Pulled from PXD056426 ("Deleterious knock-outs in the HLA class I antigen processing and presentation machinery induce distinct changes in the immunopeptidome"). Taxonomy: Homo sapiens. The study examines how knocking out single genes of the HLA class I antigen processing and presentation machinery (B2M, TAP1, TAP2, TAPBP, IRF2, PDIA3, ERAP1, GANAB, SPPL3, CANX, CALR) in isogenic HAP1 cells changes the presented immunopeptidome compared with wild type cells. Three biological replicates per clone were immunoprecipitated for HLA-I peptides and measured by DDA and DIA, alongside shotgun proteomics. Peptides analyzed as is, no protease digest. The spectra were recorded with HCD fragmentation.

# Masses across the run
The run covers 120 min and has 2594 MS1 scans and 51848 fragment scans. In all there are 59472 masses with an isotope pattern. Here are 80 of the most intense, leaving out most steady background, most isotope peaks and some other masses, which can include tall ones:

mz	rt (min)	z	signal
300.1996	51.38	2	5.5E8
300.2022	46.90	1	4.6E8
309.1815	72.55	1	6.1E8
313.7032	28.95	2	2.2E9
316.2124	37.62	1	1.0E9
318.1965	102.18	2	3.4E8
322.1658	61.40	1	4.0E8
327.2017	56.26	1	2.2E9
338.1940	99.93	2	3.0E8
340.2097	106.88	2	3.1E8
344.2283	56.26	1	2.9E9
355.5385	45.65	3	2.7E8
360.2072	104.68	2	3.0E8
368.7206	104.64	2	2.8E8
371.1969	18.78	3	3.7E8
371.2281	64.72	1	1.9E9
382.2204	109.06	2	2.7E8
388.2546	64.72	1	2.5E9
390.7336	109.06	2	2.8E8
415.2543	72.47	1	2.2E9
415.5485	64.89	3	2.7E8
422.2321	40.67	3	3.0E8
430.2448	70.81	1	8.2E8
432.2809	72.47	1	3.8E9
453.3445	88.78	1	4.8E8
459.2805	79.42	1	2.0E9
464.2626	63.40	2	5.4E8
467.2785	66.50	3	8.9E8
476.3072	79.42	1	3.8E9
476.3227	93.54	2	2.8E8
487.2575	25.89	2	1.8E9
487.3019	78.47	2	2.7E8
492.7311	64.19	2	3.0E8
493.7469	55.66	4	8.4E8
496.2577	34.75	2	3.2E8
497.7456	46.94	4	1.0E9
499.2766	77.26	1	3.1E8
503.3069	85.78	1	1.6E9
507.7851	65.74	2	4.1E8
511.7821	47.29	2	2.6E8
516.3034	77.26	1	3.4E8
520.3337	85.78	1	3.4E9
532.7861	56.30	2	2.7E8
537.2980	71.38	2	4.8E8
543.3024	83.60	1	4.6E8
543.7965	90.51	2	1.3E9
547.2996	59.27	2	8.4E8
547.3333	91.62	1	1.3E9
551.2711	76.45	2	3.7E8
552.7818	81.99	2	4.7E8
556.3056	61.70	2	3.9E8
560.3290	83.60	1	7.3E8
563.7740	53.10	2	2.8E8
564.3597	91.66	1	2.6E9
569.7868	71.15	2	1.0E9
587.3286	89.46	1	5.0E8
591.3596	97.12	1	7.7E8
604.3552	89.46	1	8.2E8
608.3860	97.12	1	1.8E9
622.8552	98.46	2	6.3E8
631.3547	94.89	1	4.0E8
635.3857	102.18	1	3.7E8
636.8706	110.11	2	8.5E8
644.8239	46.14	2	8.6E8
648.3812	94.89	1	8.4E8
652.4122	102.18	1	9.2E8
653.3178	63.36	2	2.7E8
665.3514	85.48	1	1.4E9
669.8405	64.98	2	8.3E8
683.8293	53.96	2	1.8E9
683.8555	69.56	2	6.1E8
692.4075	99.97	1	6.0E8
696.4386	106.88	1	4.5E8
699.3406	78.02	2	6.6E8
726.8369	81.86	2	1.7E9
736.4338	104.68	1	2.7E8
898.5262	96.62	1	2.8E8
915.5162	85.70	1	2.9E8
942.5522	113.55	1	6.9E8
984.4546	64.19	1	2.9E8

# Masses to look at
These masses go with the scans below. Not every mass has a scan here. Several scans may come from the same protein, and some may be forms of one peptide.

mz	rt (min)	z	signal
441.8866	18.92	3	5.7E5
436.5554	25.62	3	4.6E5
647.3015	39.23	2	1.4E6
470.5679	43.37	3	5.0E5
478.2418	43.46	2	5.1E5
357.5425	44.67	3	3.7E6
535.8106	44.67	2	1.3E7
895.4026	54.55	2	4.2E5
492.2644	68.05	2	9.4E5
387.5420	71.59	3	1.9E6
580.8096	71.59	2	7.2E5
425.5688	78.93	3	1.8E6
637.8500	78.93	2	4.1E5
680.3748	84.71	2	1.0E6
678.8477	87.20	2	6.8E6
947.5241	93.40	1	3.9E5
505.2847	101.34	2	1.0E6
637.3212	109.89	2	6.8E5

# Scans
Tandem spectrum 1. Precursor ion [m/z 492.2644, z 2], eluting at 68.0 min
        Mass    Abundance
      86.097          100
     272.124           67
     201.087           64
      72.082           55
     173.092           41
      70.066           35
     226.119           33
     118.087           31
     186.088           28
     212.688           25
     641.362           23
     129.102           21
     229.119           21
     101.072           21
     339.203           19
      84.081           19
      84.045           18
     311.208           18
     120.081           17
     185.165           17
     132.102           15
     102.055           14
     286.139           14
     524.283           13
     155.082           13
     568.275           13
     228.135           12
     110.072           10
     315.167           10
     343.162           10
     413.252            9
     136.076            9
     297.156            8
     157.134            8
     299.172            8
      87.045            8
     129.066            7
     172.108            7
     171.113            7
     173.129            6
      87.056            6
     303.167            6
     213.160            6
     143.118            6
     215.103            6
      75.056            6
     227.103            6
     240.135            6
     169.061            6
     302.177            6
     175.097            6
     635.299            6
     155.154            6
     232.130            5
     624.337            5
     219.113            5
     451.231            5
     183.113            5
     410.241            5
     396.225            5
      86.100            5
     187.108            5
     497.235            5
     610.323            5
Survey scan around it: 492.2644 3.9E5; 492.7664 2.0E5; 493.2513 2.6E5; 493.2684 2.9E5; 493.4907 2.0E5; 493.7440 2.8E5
Top candidate: AEAAPGALGQV
Conf.: 99%
Assignments:
  86.10 imm. L/I
  272.12 b3
  201.09 b2
  72.08 imm. V
  173.09 a2
  70.07 imm. P
  226.12 int. APG
  118.09 y1
  186.09 int. GQ
  641.36 y7
  229.12 y2-NH3
  101.07 imm. Q
  339.20 int. PGAL
  84.05 imm. E-H2O
  102.06 imm. E
  286.14 y3-NH3
  524.28 int. PGALGQ
  155.08 int. PG
  568.28 b7
  228.14 y2-H2O
  315.17 a4
  343.16 b4
  297.16 int. AAPG
  299.17 int. LGQ
  129.07 int. GA
  171.11 int. LG
  303.17 y3
  143.12 int. LG-CO
  240.14 int. AAP
  624.34 y7-NH3
  396.23 int. PGALG
  497.24 b6

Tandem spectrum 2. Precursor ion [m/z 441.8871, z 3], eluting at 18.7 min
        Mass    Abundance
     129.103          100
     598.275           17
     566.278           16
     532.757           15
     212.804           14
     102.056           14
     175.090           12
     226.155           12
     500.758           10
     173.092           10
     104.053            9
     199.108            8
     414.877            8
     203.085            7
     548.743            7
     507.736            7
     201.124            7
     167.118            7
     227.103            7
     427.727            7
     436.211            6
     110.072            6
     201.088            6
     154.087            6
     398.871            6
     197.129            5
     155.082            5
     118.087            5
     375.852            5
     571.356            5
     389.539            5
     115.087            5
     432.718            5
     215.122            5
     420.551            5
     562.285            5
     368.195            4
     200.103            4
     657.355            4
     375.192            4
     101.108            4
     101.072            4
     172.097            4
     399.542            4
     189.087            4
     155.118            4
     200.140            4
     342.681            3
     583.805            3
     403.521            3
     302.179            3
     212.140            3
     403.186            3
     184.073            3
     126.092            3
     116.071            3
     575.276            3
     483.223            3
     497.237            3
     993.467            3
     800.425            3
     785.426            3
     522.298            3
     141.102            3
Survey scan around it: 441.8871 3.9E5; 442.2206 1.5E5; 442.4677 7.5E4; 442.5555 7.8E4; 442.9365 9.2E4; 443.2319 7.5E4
Top candidate: KMAEEDRKAM(ox)V
Conf.: 99%
Assignments:
  598.28 y10²⁺
  566.28 y10-CH4SO²⁺
  532.76 y9²⁺
  102.06 imm. E
  500.76 y9-CH4SO²⁺
  104.05 imm. M
  201.12 y2-CH4SO
  436.21 precursor-NH3³⁺
  118.09 y1
  432.72 y7²⁺
  420.55 precursor-CH4SO³⁺
  368.20 y6²⁺
  101.11 a1
  497.24 y8²⁺
  993.47 y8
  800.43 y7-CH4SO

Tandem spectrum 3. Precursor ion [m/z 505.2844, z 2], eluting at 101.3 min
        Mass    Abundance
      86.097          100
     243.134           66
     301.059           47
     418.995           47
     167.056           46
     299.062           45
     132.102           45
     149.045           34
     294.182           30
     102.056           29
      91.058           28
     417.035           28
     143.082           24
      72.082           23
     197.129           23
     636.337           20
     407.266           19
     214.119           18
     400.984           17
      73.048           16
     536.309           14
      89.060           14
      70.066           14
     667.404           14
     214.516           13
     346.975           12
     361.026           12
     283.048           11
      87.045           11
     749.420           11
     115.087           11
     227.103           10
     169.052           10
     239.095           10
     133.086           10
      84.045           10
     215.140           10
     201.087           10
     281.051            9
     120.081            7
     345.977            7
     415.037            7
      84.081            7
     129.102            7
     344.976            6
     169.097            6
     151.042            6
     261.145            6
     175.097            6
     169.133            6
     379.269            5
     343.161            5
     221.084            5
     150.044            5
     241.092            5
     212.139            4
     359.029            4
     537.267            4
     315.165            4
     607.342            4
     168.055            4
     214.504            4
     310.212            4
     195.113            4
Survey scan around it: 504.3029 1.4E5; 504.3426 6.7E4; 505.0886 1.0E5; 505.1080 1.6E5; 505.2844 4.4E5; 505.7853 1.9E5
Top candidate: AAAEPPVIEL
Conf.: 99%
Assignments:
  86.10 imm. L/I
  243.13 y2-H2O
  132.10 y1
  294.18 int. PPV
  102.06 imm. E
  143.08 b2
  72.08 imm. V
  636.34 b7
  407.27 int. PPVI
  214.12 b3
  536.31 int. PPVIE
  70.07 imm. P
  667.40 y6
  749.42 b8
  115.09 a2
  84.05 imm. E-H2O
  261.15 y2
  343.16 b4
  537.27 b6
  315.17 a4
  310.21 int. PVI

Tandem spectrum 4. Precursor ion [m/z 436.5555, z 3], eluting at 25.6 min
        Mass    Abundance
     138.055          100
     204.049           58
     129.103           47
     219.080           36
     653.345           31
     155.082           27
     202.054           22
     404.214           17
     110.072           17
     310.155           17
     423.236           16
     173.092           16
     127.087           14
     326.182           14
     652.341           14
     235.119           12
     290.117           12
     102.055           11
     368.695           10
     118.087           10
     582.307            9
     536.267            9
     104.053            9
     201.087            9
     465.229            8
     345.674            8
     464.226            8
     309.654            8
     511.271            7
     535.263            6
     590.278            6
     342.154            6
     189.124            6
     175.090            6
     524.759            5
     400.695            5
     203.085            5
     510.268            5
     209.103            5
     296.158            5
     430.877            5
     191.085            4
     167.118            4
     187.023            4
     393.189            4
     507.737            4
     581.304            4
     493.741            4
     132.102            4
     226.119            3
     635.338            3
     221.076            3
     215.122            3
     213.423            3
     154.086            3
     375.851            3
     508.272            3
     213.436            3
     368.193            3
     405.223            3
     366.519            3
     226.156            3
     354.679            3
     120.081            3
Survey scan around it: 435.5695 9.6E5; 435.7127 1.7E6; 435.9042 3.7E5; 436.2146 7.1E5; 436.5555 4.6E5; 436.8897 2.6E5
Relative to scan 2, this peptide measures about 15.99 Da lighter. The peaks in common include scan 2's y1. Moved by the same mass, divided by the ion's charge: scan 2's y9²⁺ to 524.76, y10²⁺ to 590.28.
Top candidate: KMAEEDRKAMV
Conf.: 90%
Assignments:
  102.06 imm. E
  118.09 y1
  104.05 imm. M
  590.28 y10²⁺
  524.76 y9²⁺
  430.88 precursor-NH3³⁺
Probable second peptide in the scan: AM(ox)AASPHAV (2+, m/z 435.71): y2 189.12, b2 219.08, b3 290.12, y3 326.18, y4 423.24, y5 510.27, y6 581.30, y7 652.34

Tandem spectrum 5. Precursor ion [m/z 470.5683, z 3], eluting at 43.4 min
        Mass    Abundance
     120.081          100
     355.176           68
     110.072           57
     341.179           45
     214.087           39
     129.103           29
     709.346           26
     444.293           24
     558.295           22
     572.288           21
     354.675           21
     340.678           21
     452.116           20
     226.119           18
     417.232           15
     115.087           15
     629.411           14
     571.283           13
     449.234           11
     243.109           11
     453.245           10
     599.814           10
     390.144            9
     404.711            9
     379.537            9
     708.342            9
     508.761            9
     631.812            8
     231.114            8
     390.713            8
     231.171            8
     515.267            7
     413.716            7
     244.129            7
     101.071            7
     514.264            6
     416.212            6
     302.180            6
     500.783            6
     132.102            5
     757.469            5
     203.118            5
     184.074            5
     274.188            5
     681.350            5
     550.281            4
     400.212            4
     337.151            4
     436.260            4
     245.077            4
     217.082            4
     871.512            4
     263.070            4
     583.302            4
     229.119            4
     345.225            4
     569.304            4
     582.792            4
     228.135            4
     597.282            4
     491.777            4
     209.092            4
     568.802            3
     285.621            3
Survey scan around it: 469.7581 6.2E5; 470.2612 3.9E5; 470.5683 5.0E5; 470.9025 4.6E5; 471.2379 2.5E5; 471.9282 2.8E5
Top candidate: FM(ox)DENQGKGIRV
Conf.: 99%
Assignments:
  120.08 imm. F
  444.29 y4
  558.30 y10²⁺
  629.41 y6
  449.23 precursor-CH4SO³⁺
  599.81 y11-CH4SO²⁺
  631.81 y11²⁺
  231.11 b2-CH4SO
  101.07 imm. Q
  500.78 y9²⁺
  757.47 y7
  274.19 y2
  436.26 y8²⁺
  871.51 y8
  491.78 y9-H2O²⁺

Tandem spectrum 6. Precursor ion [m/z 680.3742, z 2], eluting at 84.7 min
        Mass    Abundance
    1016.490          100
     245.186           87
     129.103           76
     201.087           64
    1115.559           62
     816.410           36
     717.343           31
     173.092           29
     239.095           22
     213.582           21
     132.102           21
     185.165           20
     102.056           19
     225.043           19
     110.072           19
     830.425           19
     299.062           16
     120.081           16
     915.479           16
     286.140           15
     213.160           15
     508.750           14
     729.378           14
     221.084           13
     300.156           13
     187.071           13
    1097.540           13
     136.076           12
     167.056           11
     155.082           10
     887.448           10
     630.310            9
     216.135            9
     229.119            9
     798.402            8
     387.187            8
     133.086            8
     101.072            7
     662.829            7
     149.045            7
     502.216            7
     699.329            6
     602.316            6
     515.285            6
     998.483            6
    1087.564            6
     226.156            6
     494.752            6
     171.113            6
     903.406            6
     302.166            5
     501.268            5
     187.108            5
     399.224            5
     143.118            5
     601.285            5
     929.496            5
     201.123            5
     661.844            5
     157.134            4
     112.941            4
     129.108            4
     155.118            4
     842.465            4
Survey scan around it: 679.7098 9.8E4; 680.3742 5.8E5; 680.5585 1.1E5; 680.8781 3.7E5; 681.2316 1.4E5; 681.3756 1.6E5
Top candidate: AEVSKSDIGEVIL
Conf.: 99%
Assignments:
  1016.49 b10
  245.19 y2
  201.09 b2
  1115.56 b11
  717.34 b7
  173.09 a2
  132.10 y1
  185.17 int. VI-CO
  102.06 imm. E
  830.43 b8
  286.14 int. DIG
  213.16 int. VI
  508.75 b10²⁺
  300.16 b3
  187.07 int. GE
  1097.54 b11-H2O
  887.45 b9
  216.14 int. SK
  229.12 int. EV
  387.19 b4
  699.33 b7-H2O
  602.32 b6
  515.29 b5
  998.48 b10-H2O
  1087.56 a11
  171.11 int. IG
  187.11 int. VS
  399.22 int. IGEV
  143.12 int. IG-CO
  201.12 int. EV-CO

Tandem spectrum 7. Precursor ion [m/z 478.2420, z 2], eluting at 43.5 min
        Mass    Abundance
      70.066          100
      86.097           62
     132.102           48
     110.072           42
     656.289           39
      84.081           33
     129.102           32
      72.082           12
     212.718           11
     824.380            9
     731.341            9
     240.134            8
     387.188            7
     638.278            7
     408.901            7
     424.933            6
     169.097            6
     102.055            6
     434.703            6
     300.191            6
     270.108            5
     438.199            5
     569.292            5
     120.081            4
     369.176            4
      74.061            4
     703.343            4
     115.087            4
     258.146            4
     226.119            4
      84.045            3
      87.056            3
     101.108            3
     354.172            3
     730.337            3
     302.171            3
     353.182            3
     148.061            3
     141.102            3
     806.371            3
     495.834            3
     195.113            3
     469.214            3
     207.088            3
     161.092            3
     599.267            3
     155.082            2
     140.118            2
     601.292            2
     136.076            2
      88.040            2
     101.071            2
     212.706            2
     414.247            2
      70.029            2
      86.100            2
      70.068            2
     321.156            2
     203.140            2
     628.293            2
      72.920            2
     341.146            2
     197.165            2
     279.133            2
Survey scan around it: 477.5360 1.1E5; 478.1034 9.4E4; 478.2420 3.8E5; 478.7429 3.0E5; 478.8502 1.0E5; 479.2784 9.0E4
Top candidate: KEEPDGPAL
Conf.: 99%
Assignments:
  70.07 imm. P
  86.10 imm. L/I
  132.10 y1
  656.29 b6
  84.08 imm. K-NH3
  824.38 b8
  240.13 b2-H2O
  387.19 b3
  638.28 b6-H2O
  169.10 int. PA
  102.06 imm. E
  300.19 y3
  270.11 int. PDG
  438.20 int. PDGPA
  569.29 y6
  369.18 b3-H2O
  258.15 b2
  226.12 int. GPA
  84.05 imm. E-H2O
  101.11 a1
  141.10 int. PA-CO
  806.37 b8-H2O
  599.27 b5
  155.08 int. GP
  88.04 imm. D
  203.14 y2
  628.29 a6
  341.15 int. DGPA

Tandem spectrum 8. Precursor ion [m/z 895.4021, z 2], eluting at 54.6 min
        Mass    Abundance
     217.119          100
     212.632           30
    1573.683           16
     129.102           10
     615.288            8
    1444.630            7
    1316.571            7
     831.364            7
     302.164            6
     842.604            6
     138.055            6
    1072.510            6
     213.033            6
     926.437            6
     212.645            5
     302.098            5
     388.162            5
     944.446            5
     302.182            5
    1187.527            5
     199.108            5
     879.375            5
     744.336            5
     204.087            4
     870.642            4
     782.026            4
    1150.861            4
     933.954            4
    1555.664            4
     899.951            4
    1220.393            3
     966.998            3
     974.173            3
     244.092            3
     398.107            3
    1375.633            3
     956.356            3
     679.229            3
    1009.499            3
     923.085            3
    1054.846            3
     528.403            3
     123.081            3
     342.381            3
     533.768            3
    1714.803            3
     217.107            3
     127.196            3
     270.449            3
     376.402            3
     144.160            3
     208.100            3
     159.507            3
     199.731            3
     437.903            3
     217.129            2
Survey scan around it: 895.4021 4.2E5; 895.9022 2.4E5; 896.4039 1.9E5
Top candidate: SYHVQESLQDEGAEPT
Conf.: 99%
Assignments:
  217.12 y2
  1573.68 b14
  615.29 b5
  1444.63 b13
  1316.57 b11
  831.36 b7
  1072.51 b9
  926.44 b8-H2O
  302.10 int. DEG
  388.16 b3
  944.45 b8
  1187.53 b10
  199.11 y2-H2O
  744.34 b6
  1555.66 b14-H2O
  244.09 int. QD

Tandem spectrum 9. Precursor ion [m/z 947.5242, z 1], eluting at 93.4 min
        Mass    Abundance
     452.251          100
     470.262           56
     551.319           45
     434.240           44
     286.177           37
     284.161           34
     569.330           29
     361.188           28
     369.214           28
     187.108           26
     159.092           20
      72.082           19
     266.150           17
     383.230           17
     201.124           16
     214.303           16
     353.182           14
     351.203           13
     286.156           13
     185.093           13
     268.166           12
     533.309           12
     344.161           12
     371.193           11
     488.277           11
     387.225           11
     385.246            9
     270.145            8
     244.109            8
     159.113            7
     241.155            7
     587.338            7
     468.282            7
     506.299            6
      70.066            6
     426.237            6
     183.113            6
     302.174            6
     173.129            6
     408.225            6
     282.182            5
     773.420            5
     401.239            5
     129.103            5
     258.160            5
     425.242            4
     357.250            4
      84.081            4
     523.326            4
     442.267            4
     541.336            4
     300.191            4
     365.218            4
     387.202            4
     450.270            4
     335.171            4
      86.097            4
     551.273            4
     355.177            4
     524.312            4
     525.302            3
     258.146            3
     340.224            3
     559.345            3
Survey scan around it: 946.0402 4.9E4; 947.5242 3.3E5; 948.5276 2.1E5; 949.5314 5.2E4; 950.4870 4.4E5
Top candidate: SVVTTVWGV
Conf.: 99%
Assignments:
  470.26 b5-H2O
  286.18 b3
  284.16 int. VTT-H2O
  569.33 b6-H2O
  361.19 y3
  369.21 b4-H2O
  187.11 b2
  159.09 imm. W
  72.08 imm. V
  488.28 b5
  387.23 b4
  159.11 a2
  587.34 b6
  302.17 int. VTT
  282.18 int. VVT-H2O
  773.42 b7
  401.24 int. VVTT
  300.19 int. VVT
  387.20 int. TVW
  559.35 a6

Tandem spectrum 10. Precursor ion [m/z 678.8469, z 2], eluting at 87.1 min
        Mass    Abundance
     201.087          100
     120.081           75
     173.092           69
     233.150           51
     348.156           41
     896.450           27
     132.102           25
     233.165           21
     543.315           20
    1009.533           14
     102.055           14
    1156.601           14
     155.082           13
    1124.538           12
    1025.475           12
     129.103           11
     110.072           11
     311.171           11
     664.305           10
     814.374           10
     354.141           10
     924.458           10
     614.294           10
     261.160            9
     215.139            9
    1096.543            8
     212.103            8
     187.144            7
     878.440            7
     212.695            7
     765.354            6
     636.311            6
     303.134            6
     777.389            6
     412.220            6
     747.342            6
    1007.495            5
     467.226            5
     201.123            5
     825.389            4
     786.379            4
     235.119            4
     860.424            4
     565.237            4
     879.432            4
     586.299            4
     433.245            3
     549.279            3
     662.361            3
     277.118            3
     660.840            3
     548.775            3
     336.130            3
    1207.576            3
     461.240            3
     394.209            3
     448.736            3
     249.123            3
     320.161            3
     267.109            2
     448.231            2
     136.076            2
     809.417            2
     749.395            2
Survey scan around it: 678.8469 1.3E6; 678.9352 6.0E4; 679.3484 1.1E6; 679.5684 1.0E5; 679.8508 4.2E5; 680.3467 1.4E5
Top candidate: AEFLSEHPNVTL
Conf.: 99%
Assignments:
  201.09 b2
  120.08 imm. F
  173.09 a2
  233.15 y2
  348.16 b3
  896.45 y8
  132.10 y1
  233.17 int. FL-CO
  543.32 y5
  1009.53 y9
  102.06 imm. E
  1156.60 y10
  1124.54 b10
  1025.48 b9
  110.07 imm. H
  311.17 int. PNV
  814.37 b7
  354.14 int. SEH
  261.16 int. FL
  215.14 y2-H2O
  1096.54 a10
  212.10 int. PN
  878.44 y8-H2O
  412.22 int. PNVT
  467.23 int. LSEH
  201.12 int. LS
  786.38 a7
  235.12 int. HP
  433.25 a4
  662.36 y6-H2O
  277.12 int. EF
  336.13 int. SEH-H2O
  1207.58 b11-H2O
  461.24 b4
  249.12 int. EF-CO
  320.16 a3
  267.11 int. EH
  448.23 int. HPNV
  809.42 y7

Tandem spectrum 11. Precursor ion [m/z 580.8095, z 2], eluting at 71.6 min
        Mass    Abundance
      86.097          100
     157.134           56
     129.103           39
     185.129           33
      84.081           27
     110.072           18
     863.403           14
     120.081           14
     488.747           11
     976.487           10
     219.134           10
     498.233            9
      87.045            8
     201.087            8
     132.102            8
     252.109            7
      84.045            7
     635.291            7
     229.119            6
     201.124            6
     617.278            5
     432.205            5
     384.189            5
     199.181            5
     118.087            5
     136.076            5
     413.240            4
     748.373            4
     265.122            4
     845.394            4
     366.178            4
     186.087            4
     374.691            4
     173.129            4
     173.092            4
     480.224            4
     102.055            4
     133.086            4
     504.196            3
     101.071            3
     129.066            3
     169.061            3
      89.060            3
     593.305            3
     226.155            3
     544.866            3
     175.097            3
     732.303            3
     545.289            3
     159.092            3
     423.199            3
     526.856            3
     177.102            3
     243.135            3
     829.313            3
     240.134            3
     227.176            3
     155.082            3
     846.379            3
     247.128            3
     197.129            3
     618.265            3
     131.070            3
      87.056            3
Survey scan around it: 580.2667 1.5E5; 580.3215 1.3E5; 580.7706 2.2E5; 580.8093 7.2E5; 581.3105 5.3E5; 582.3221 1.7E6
Top candidate: ALIDLHNHDL
Conf.: 99%
Assignments:
  86.10 imm. L/I
  157.13 a2
  185.13 b2
  110.07 imm. H
  863.40 y7
  488.75 y8²⁺
  976.49 y8
  498.23 y4
  132.10 y1
  252.11 int. HN
  635.29 y5
  229.12 y2-H2O
  617.28 y5-H2O
  432.21 y7²⁺
  384.19 y3
  199.18 int. LI-CO
  413.24 b4
  748.37 y6
  845.39 y7-H2O
  366.18 y3-H2O
  374.69 y6²⁺
  480.22 y4-H2O
  504.20 int. HNHD
  545.29 y9²⁺
  423.20 y7-H2O²⁺
  227.18 int. LI
  846.38 y7-NH3
  247.13 y2
  618.27 y5-NH3
  87.06 imm. N

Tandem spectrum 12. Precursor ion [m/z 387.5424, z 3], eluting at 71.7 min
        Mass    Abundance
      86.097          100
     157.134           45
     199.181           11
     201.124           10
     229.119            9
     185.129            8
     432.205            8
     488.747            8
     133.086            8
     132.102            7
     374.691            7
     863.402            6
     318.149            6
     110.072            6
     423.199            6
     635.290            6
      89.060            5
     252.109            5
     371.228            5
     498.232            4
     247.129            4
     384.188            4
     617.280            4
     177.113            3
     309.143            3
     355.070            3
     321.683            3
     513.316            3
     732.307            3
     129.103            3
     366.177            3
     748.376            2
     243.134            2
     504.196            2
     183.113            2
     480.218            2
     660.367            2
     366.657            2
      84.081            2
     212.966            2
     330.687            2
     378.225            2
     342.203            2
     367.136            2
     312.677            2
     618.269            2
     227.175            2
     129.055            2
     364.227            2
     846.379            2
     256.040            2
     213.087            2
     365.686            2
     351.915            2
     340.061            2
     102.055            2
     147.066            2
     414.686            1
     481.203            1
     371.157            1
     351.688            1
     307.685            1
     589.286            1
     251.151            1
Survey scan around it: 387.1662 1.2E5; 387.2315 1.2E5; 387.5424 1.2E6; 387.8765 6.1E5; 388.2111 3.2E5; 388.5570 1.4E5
The same neutral mass as scan 11, in a different charge state and at about the same time. The peaks in common include scan 11's y3, y4, y5, y6, y6²⁺, y7, y7²⁺ and y8²⁺.
Top candidate: ALIDLHNHDL
Conf.: 99%
Assignments:
  86.10 imm. L/I
  157.13 a2
  199.18 int. LI-CO
  229.12 y2-H2O
  185.13 b2
  432.21 y7²⁺
  488.75 y8²⁺
  132.10 y1
  374.69 y6²⁺
  863.40 y7
  318.15 y5²⁺
  110.07 imm. H
  423.20 y7-H2O²⁺
  635.29 y5
  252.11 int. HN
  498.23 y4
  247.13 y2
  384.19 y3
  617.28 y5-H2O
  309.14 y5-H2O²⁺
  366.18 y3-H2O
  748.38 y6
  504.20 int. HNHD
  480.22 y4-H2O
  342.20 int. LID
  367.14 int. NHD
  618.27 y5-NH3
  227.18 int. LI
  846.38 y7-NH3
  365.69 y6-H2O²⁺
  481.20 y4-NH3
  251.15 int. LH

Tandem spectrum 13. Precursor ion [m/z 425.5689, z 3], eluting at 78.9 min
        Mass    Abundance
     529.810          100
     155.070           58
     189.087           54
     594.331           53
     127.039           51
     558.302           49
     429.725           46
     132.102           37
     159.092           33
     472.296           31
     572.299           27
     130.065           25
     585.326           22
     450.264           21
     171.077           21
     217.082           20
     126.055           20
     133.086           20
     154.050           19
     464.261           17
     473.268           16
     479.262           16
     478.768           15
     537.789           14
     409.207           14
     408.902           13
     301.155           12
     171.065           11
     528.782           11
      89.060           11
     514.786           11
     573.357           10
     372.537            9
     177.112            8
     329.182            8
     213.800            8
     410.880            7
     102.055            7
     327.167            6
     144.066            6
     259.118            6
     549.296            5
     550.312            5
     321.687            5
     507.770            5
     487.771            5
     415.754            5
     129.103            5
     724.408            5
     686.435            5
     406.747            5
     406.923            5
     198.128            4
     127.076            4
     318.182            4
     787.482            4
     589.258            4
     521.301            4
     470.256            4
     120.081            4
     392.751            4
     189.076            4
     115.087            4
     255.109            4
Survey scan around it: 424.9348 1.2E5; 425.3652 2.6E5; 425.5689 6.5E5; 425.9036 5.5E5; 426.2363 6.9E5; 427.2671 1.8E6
Top candidate: SEDRTIRVWL
Conf.: 99%
Assignments:
  529.81 y8²⁺
  189.09 a2
  594.33 y9²⁺
  429.73 b7²⁺
  132.10 y1
  159.09 imm. W
  472.30 y7²⁺
  572.30 b9²⁺
  585.33 y9-H2O²⁺
  217.08 b2
  479.26 b8²⁺
  573.36 y4
  102.06 imm. E
  686.44 y5
  318.18 y2
  787.48 y6
  589.26 b5
  521.30 y8-NH3²⁺
  470.26 b8-H2O²⁺

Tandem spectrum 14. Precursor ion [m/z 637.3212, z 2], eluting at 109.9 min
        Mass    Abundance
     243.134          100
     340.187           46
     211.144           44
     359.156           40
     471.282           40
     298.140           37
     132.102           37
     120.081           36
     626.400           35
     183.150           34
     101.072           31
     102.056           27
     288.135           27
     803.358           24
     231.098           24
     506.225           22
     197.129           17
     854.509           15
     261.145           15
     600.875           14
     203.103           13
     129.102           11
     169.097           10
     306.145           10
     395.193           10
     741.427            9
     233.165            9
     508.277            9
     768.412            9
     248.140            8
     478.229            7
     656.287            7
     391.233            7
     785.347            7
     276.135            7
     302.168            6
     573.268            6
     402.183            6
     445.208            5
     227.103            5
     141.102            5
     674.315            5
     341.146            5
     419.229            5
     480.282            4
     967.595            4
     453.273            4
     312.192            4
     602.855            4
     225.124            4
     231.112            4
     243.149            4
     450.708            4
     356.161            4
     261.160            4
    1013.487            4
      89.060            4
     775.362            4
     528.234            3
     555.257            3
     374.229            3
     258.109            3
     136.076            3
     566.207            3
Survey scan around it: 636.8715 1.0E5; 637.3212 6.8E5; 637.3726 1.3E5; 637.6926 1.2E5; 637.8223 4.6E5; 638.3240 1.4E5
Top candidate: TEQFPAEPLEL
Conf.: 99%
Assignments:
  243.13 y2-H2O
  340.19 int. EPL
  211.14 int. PL
  359.16 b3
  471.28 y4
  298.14 int. PAE
  132.10 y1
  120.08 imm. F
  183.15 int. PL-CO
  101.07 imm. Q
  102.06 imm. E
  803.36 b7
  231.10 b2
  506.23 b4
  261.15 y2
  203.10 a2
  169.10 int. PA
  395.19 int. PAEP
  508.28 int. PAEPL
  768.41 y7
  248.14 int. QF-CO
  478.23 a4
  785.35 b7-H2O
  276.14 int. QF
  445.21 int. FPAE
  227.10 int. EP
  141.10 int. PA-CO
  674.32 b6
  341.15 b3-H2O
  453.27 y4-H2O
  1013.49 b9
  775.36 a7
  374.23 y3
  258.11 int. EQ

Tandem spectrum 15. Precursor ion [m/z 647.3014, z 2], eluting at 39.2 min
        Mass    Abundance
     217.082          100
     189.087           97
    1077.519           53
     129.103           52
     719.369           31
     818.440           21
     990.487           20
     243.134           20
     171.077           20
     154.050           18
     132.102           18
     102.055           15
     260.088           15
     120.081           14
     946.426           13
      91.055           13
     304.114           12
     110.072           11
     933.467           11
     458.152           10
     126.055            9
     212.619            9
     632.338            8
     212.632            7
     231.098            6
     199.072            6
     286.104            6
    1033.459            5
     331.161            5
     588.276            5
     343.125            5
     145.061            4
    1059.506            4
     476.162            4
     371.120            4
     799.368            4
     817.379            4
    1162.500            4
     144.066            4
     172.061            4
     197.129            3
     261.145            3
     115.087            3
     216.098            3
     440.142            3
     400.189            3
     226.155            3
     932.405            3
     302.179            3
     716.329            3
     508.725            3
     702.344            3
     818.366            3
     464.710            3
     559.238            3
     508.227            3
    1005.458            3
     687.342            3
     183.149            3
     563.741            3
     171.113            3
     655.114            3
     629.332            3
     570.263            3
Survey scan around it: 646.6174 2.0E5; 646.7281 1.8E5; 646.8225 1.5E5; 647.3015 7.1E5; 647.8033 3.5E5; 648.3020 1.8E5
Top candidate: SESGDVSRNTEL
Conf.: 99%
Assignments:
  217.08 b2
  189.09 a2
  1077.52 y10
  719.37 y6
  818.44 y7
  990.49 y9
  243.13 y2-H2O
  132.10 y1
  102.06 imm. E
  260.09 int. SGD
  304.11 b3
  933.47 y8
  458.15 b5-H2O
  632.34 y5
  231.10 int. TE
  199.07 b2-H2O
  286.10 b3-H2O
  1033.46 b10
  343.13 b4-H2O
  145.06 int. SG
  1059.51 y10-H2O
  476.16 b5
  1162.50 b11
  261.15 y2
  216.10 int. NT
  932.41 b9
  508.73 b10-H2O²⁺ iso1
  702.34 y6-NH3
  818.37 b8
  508.23 b10-H2O²⁺
  1005.46 a10

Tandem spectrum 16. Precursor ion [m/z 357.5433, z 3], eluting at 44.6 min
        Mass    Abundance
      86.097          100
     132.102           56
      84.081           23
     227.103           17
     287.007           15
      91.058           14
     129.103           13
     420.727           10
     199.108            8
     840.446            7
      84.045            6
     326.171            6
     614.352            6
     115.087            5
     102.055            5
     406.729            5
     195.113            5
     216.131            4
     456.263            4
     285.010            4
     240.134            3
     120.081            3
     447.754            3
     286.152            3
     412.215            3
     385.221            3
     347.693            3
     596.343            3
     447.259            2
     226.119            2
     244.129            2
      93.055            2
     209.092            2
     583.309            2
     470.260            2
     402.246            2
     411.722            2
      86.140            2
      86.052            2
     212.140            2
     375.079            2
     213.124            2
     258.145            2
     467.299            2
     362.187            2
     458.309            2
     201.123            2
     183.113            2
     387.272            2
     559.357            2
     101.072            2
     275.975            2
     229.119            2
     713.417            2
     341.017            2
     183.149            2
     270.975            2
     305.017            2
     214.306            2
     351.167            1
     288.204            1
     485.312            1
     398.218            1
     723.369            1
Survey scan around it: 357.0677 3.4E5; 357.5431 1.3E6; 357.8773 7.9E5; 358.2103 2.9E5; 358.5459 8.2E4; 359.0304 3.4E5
Top candidate: KEKVEPEVL
Conf.: 99%
Assignments:
  86.10 imm. L/I
  132.10 y1
  84.08 imm. K-NH3
  227.10 int. EP
  420.73 b7²⁺
  199.11 int. EP-CO
  840.45 b7
  84.05 imm. E-H2O
  326.17 int. VEP
  614.35 b5
  102.06 imm. E
  240.13 b2-H2O
  412.22 b7-NH3²⁺
  347.69 b6-NH3²⁺
  596.34 b5-H2O
  209.09 int. EP-H2O
  470.26 b8²⁺
  411.72 b7-H2O²⁺
  258.15 b2
  467.30 b4-H2O
  201.12 int. VE-CO
  229.12 int. VE
  485.31 b4

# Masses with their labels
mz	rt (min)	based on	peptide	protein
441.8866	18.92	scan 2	KMAEEDRKAM(ox)V	DHX16
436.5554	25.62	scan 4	KMAEEDRKAMV	DHX16
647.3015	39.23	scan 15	SESGDVSRNTEL	KDM5A
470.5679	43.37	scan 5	FM(ox)DENQGKGIRV	SUPT6H
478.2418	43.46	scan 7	KEEPDGPAL	ZMIZ2
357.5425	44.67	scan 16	KEKVEPEVL	KDM5A
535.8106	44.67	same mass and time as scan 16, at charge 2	KEKVEPEVL	KDM5A
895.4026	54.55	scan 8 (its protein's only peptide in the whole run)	SYHVQESLQDEGAEPT	EZR (rests on one peptide)
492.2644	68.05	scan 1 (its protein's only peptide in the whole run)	AEAAPGALGQV	DGCR8 (rests on one peptide)
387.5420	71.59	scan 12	ALIDLHNHDL	PTBP1
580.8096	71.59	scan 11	ALIDLHNHDL	PTBP1
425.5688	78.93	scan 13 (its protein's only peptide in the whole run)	SEDRTIRVWL	WDFY1 (rests on one peptide)
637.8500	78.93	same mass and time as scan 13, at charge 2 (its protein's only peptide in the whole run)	SEDRTIRVWL	WDFY1 (rests on one peptide)
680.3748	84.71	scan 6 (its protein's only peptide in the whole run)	AEVSKSDIGEVIL	HSPA9 (rests on one peptide)
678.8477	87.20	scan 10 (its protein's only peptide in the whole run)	AEFLSEHPNVTL	APOBEC3B (rests on one peptide)
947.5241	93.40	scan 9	SVVTTVWGV	ZMIZ2 (or a close relative)
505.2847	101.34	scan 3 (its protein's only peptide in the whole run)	AAAEPPVIEL	TAL1 (rests on one peptide)
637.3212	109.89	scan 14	TEQFPAEPLEL	SUPT6H

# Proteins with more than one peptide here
- Scans 5 and 14: 2 peptides of Transcription elongation factor SPT6 (SUPT6H, Q7KZ85). These scans cover residues 559-569 and 770-781 of its 1726 residues.
- Scans 7 and 9: 2 peptides of Zinc finger MIZ domain-containing protein 2 (ZMIZ2, Q8NF64). These scans cover residues 40-48 and 692-700 of its 920 residues. 1 of the peptides could also come from a close relative.
- Scans 15 and 16: 2 peptides of Lysine-specific demethylase 5A (KDM5A, P29375). These scans cover residues 189-197 and 225-236 of its 1690 residues.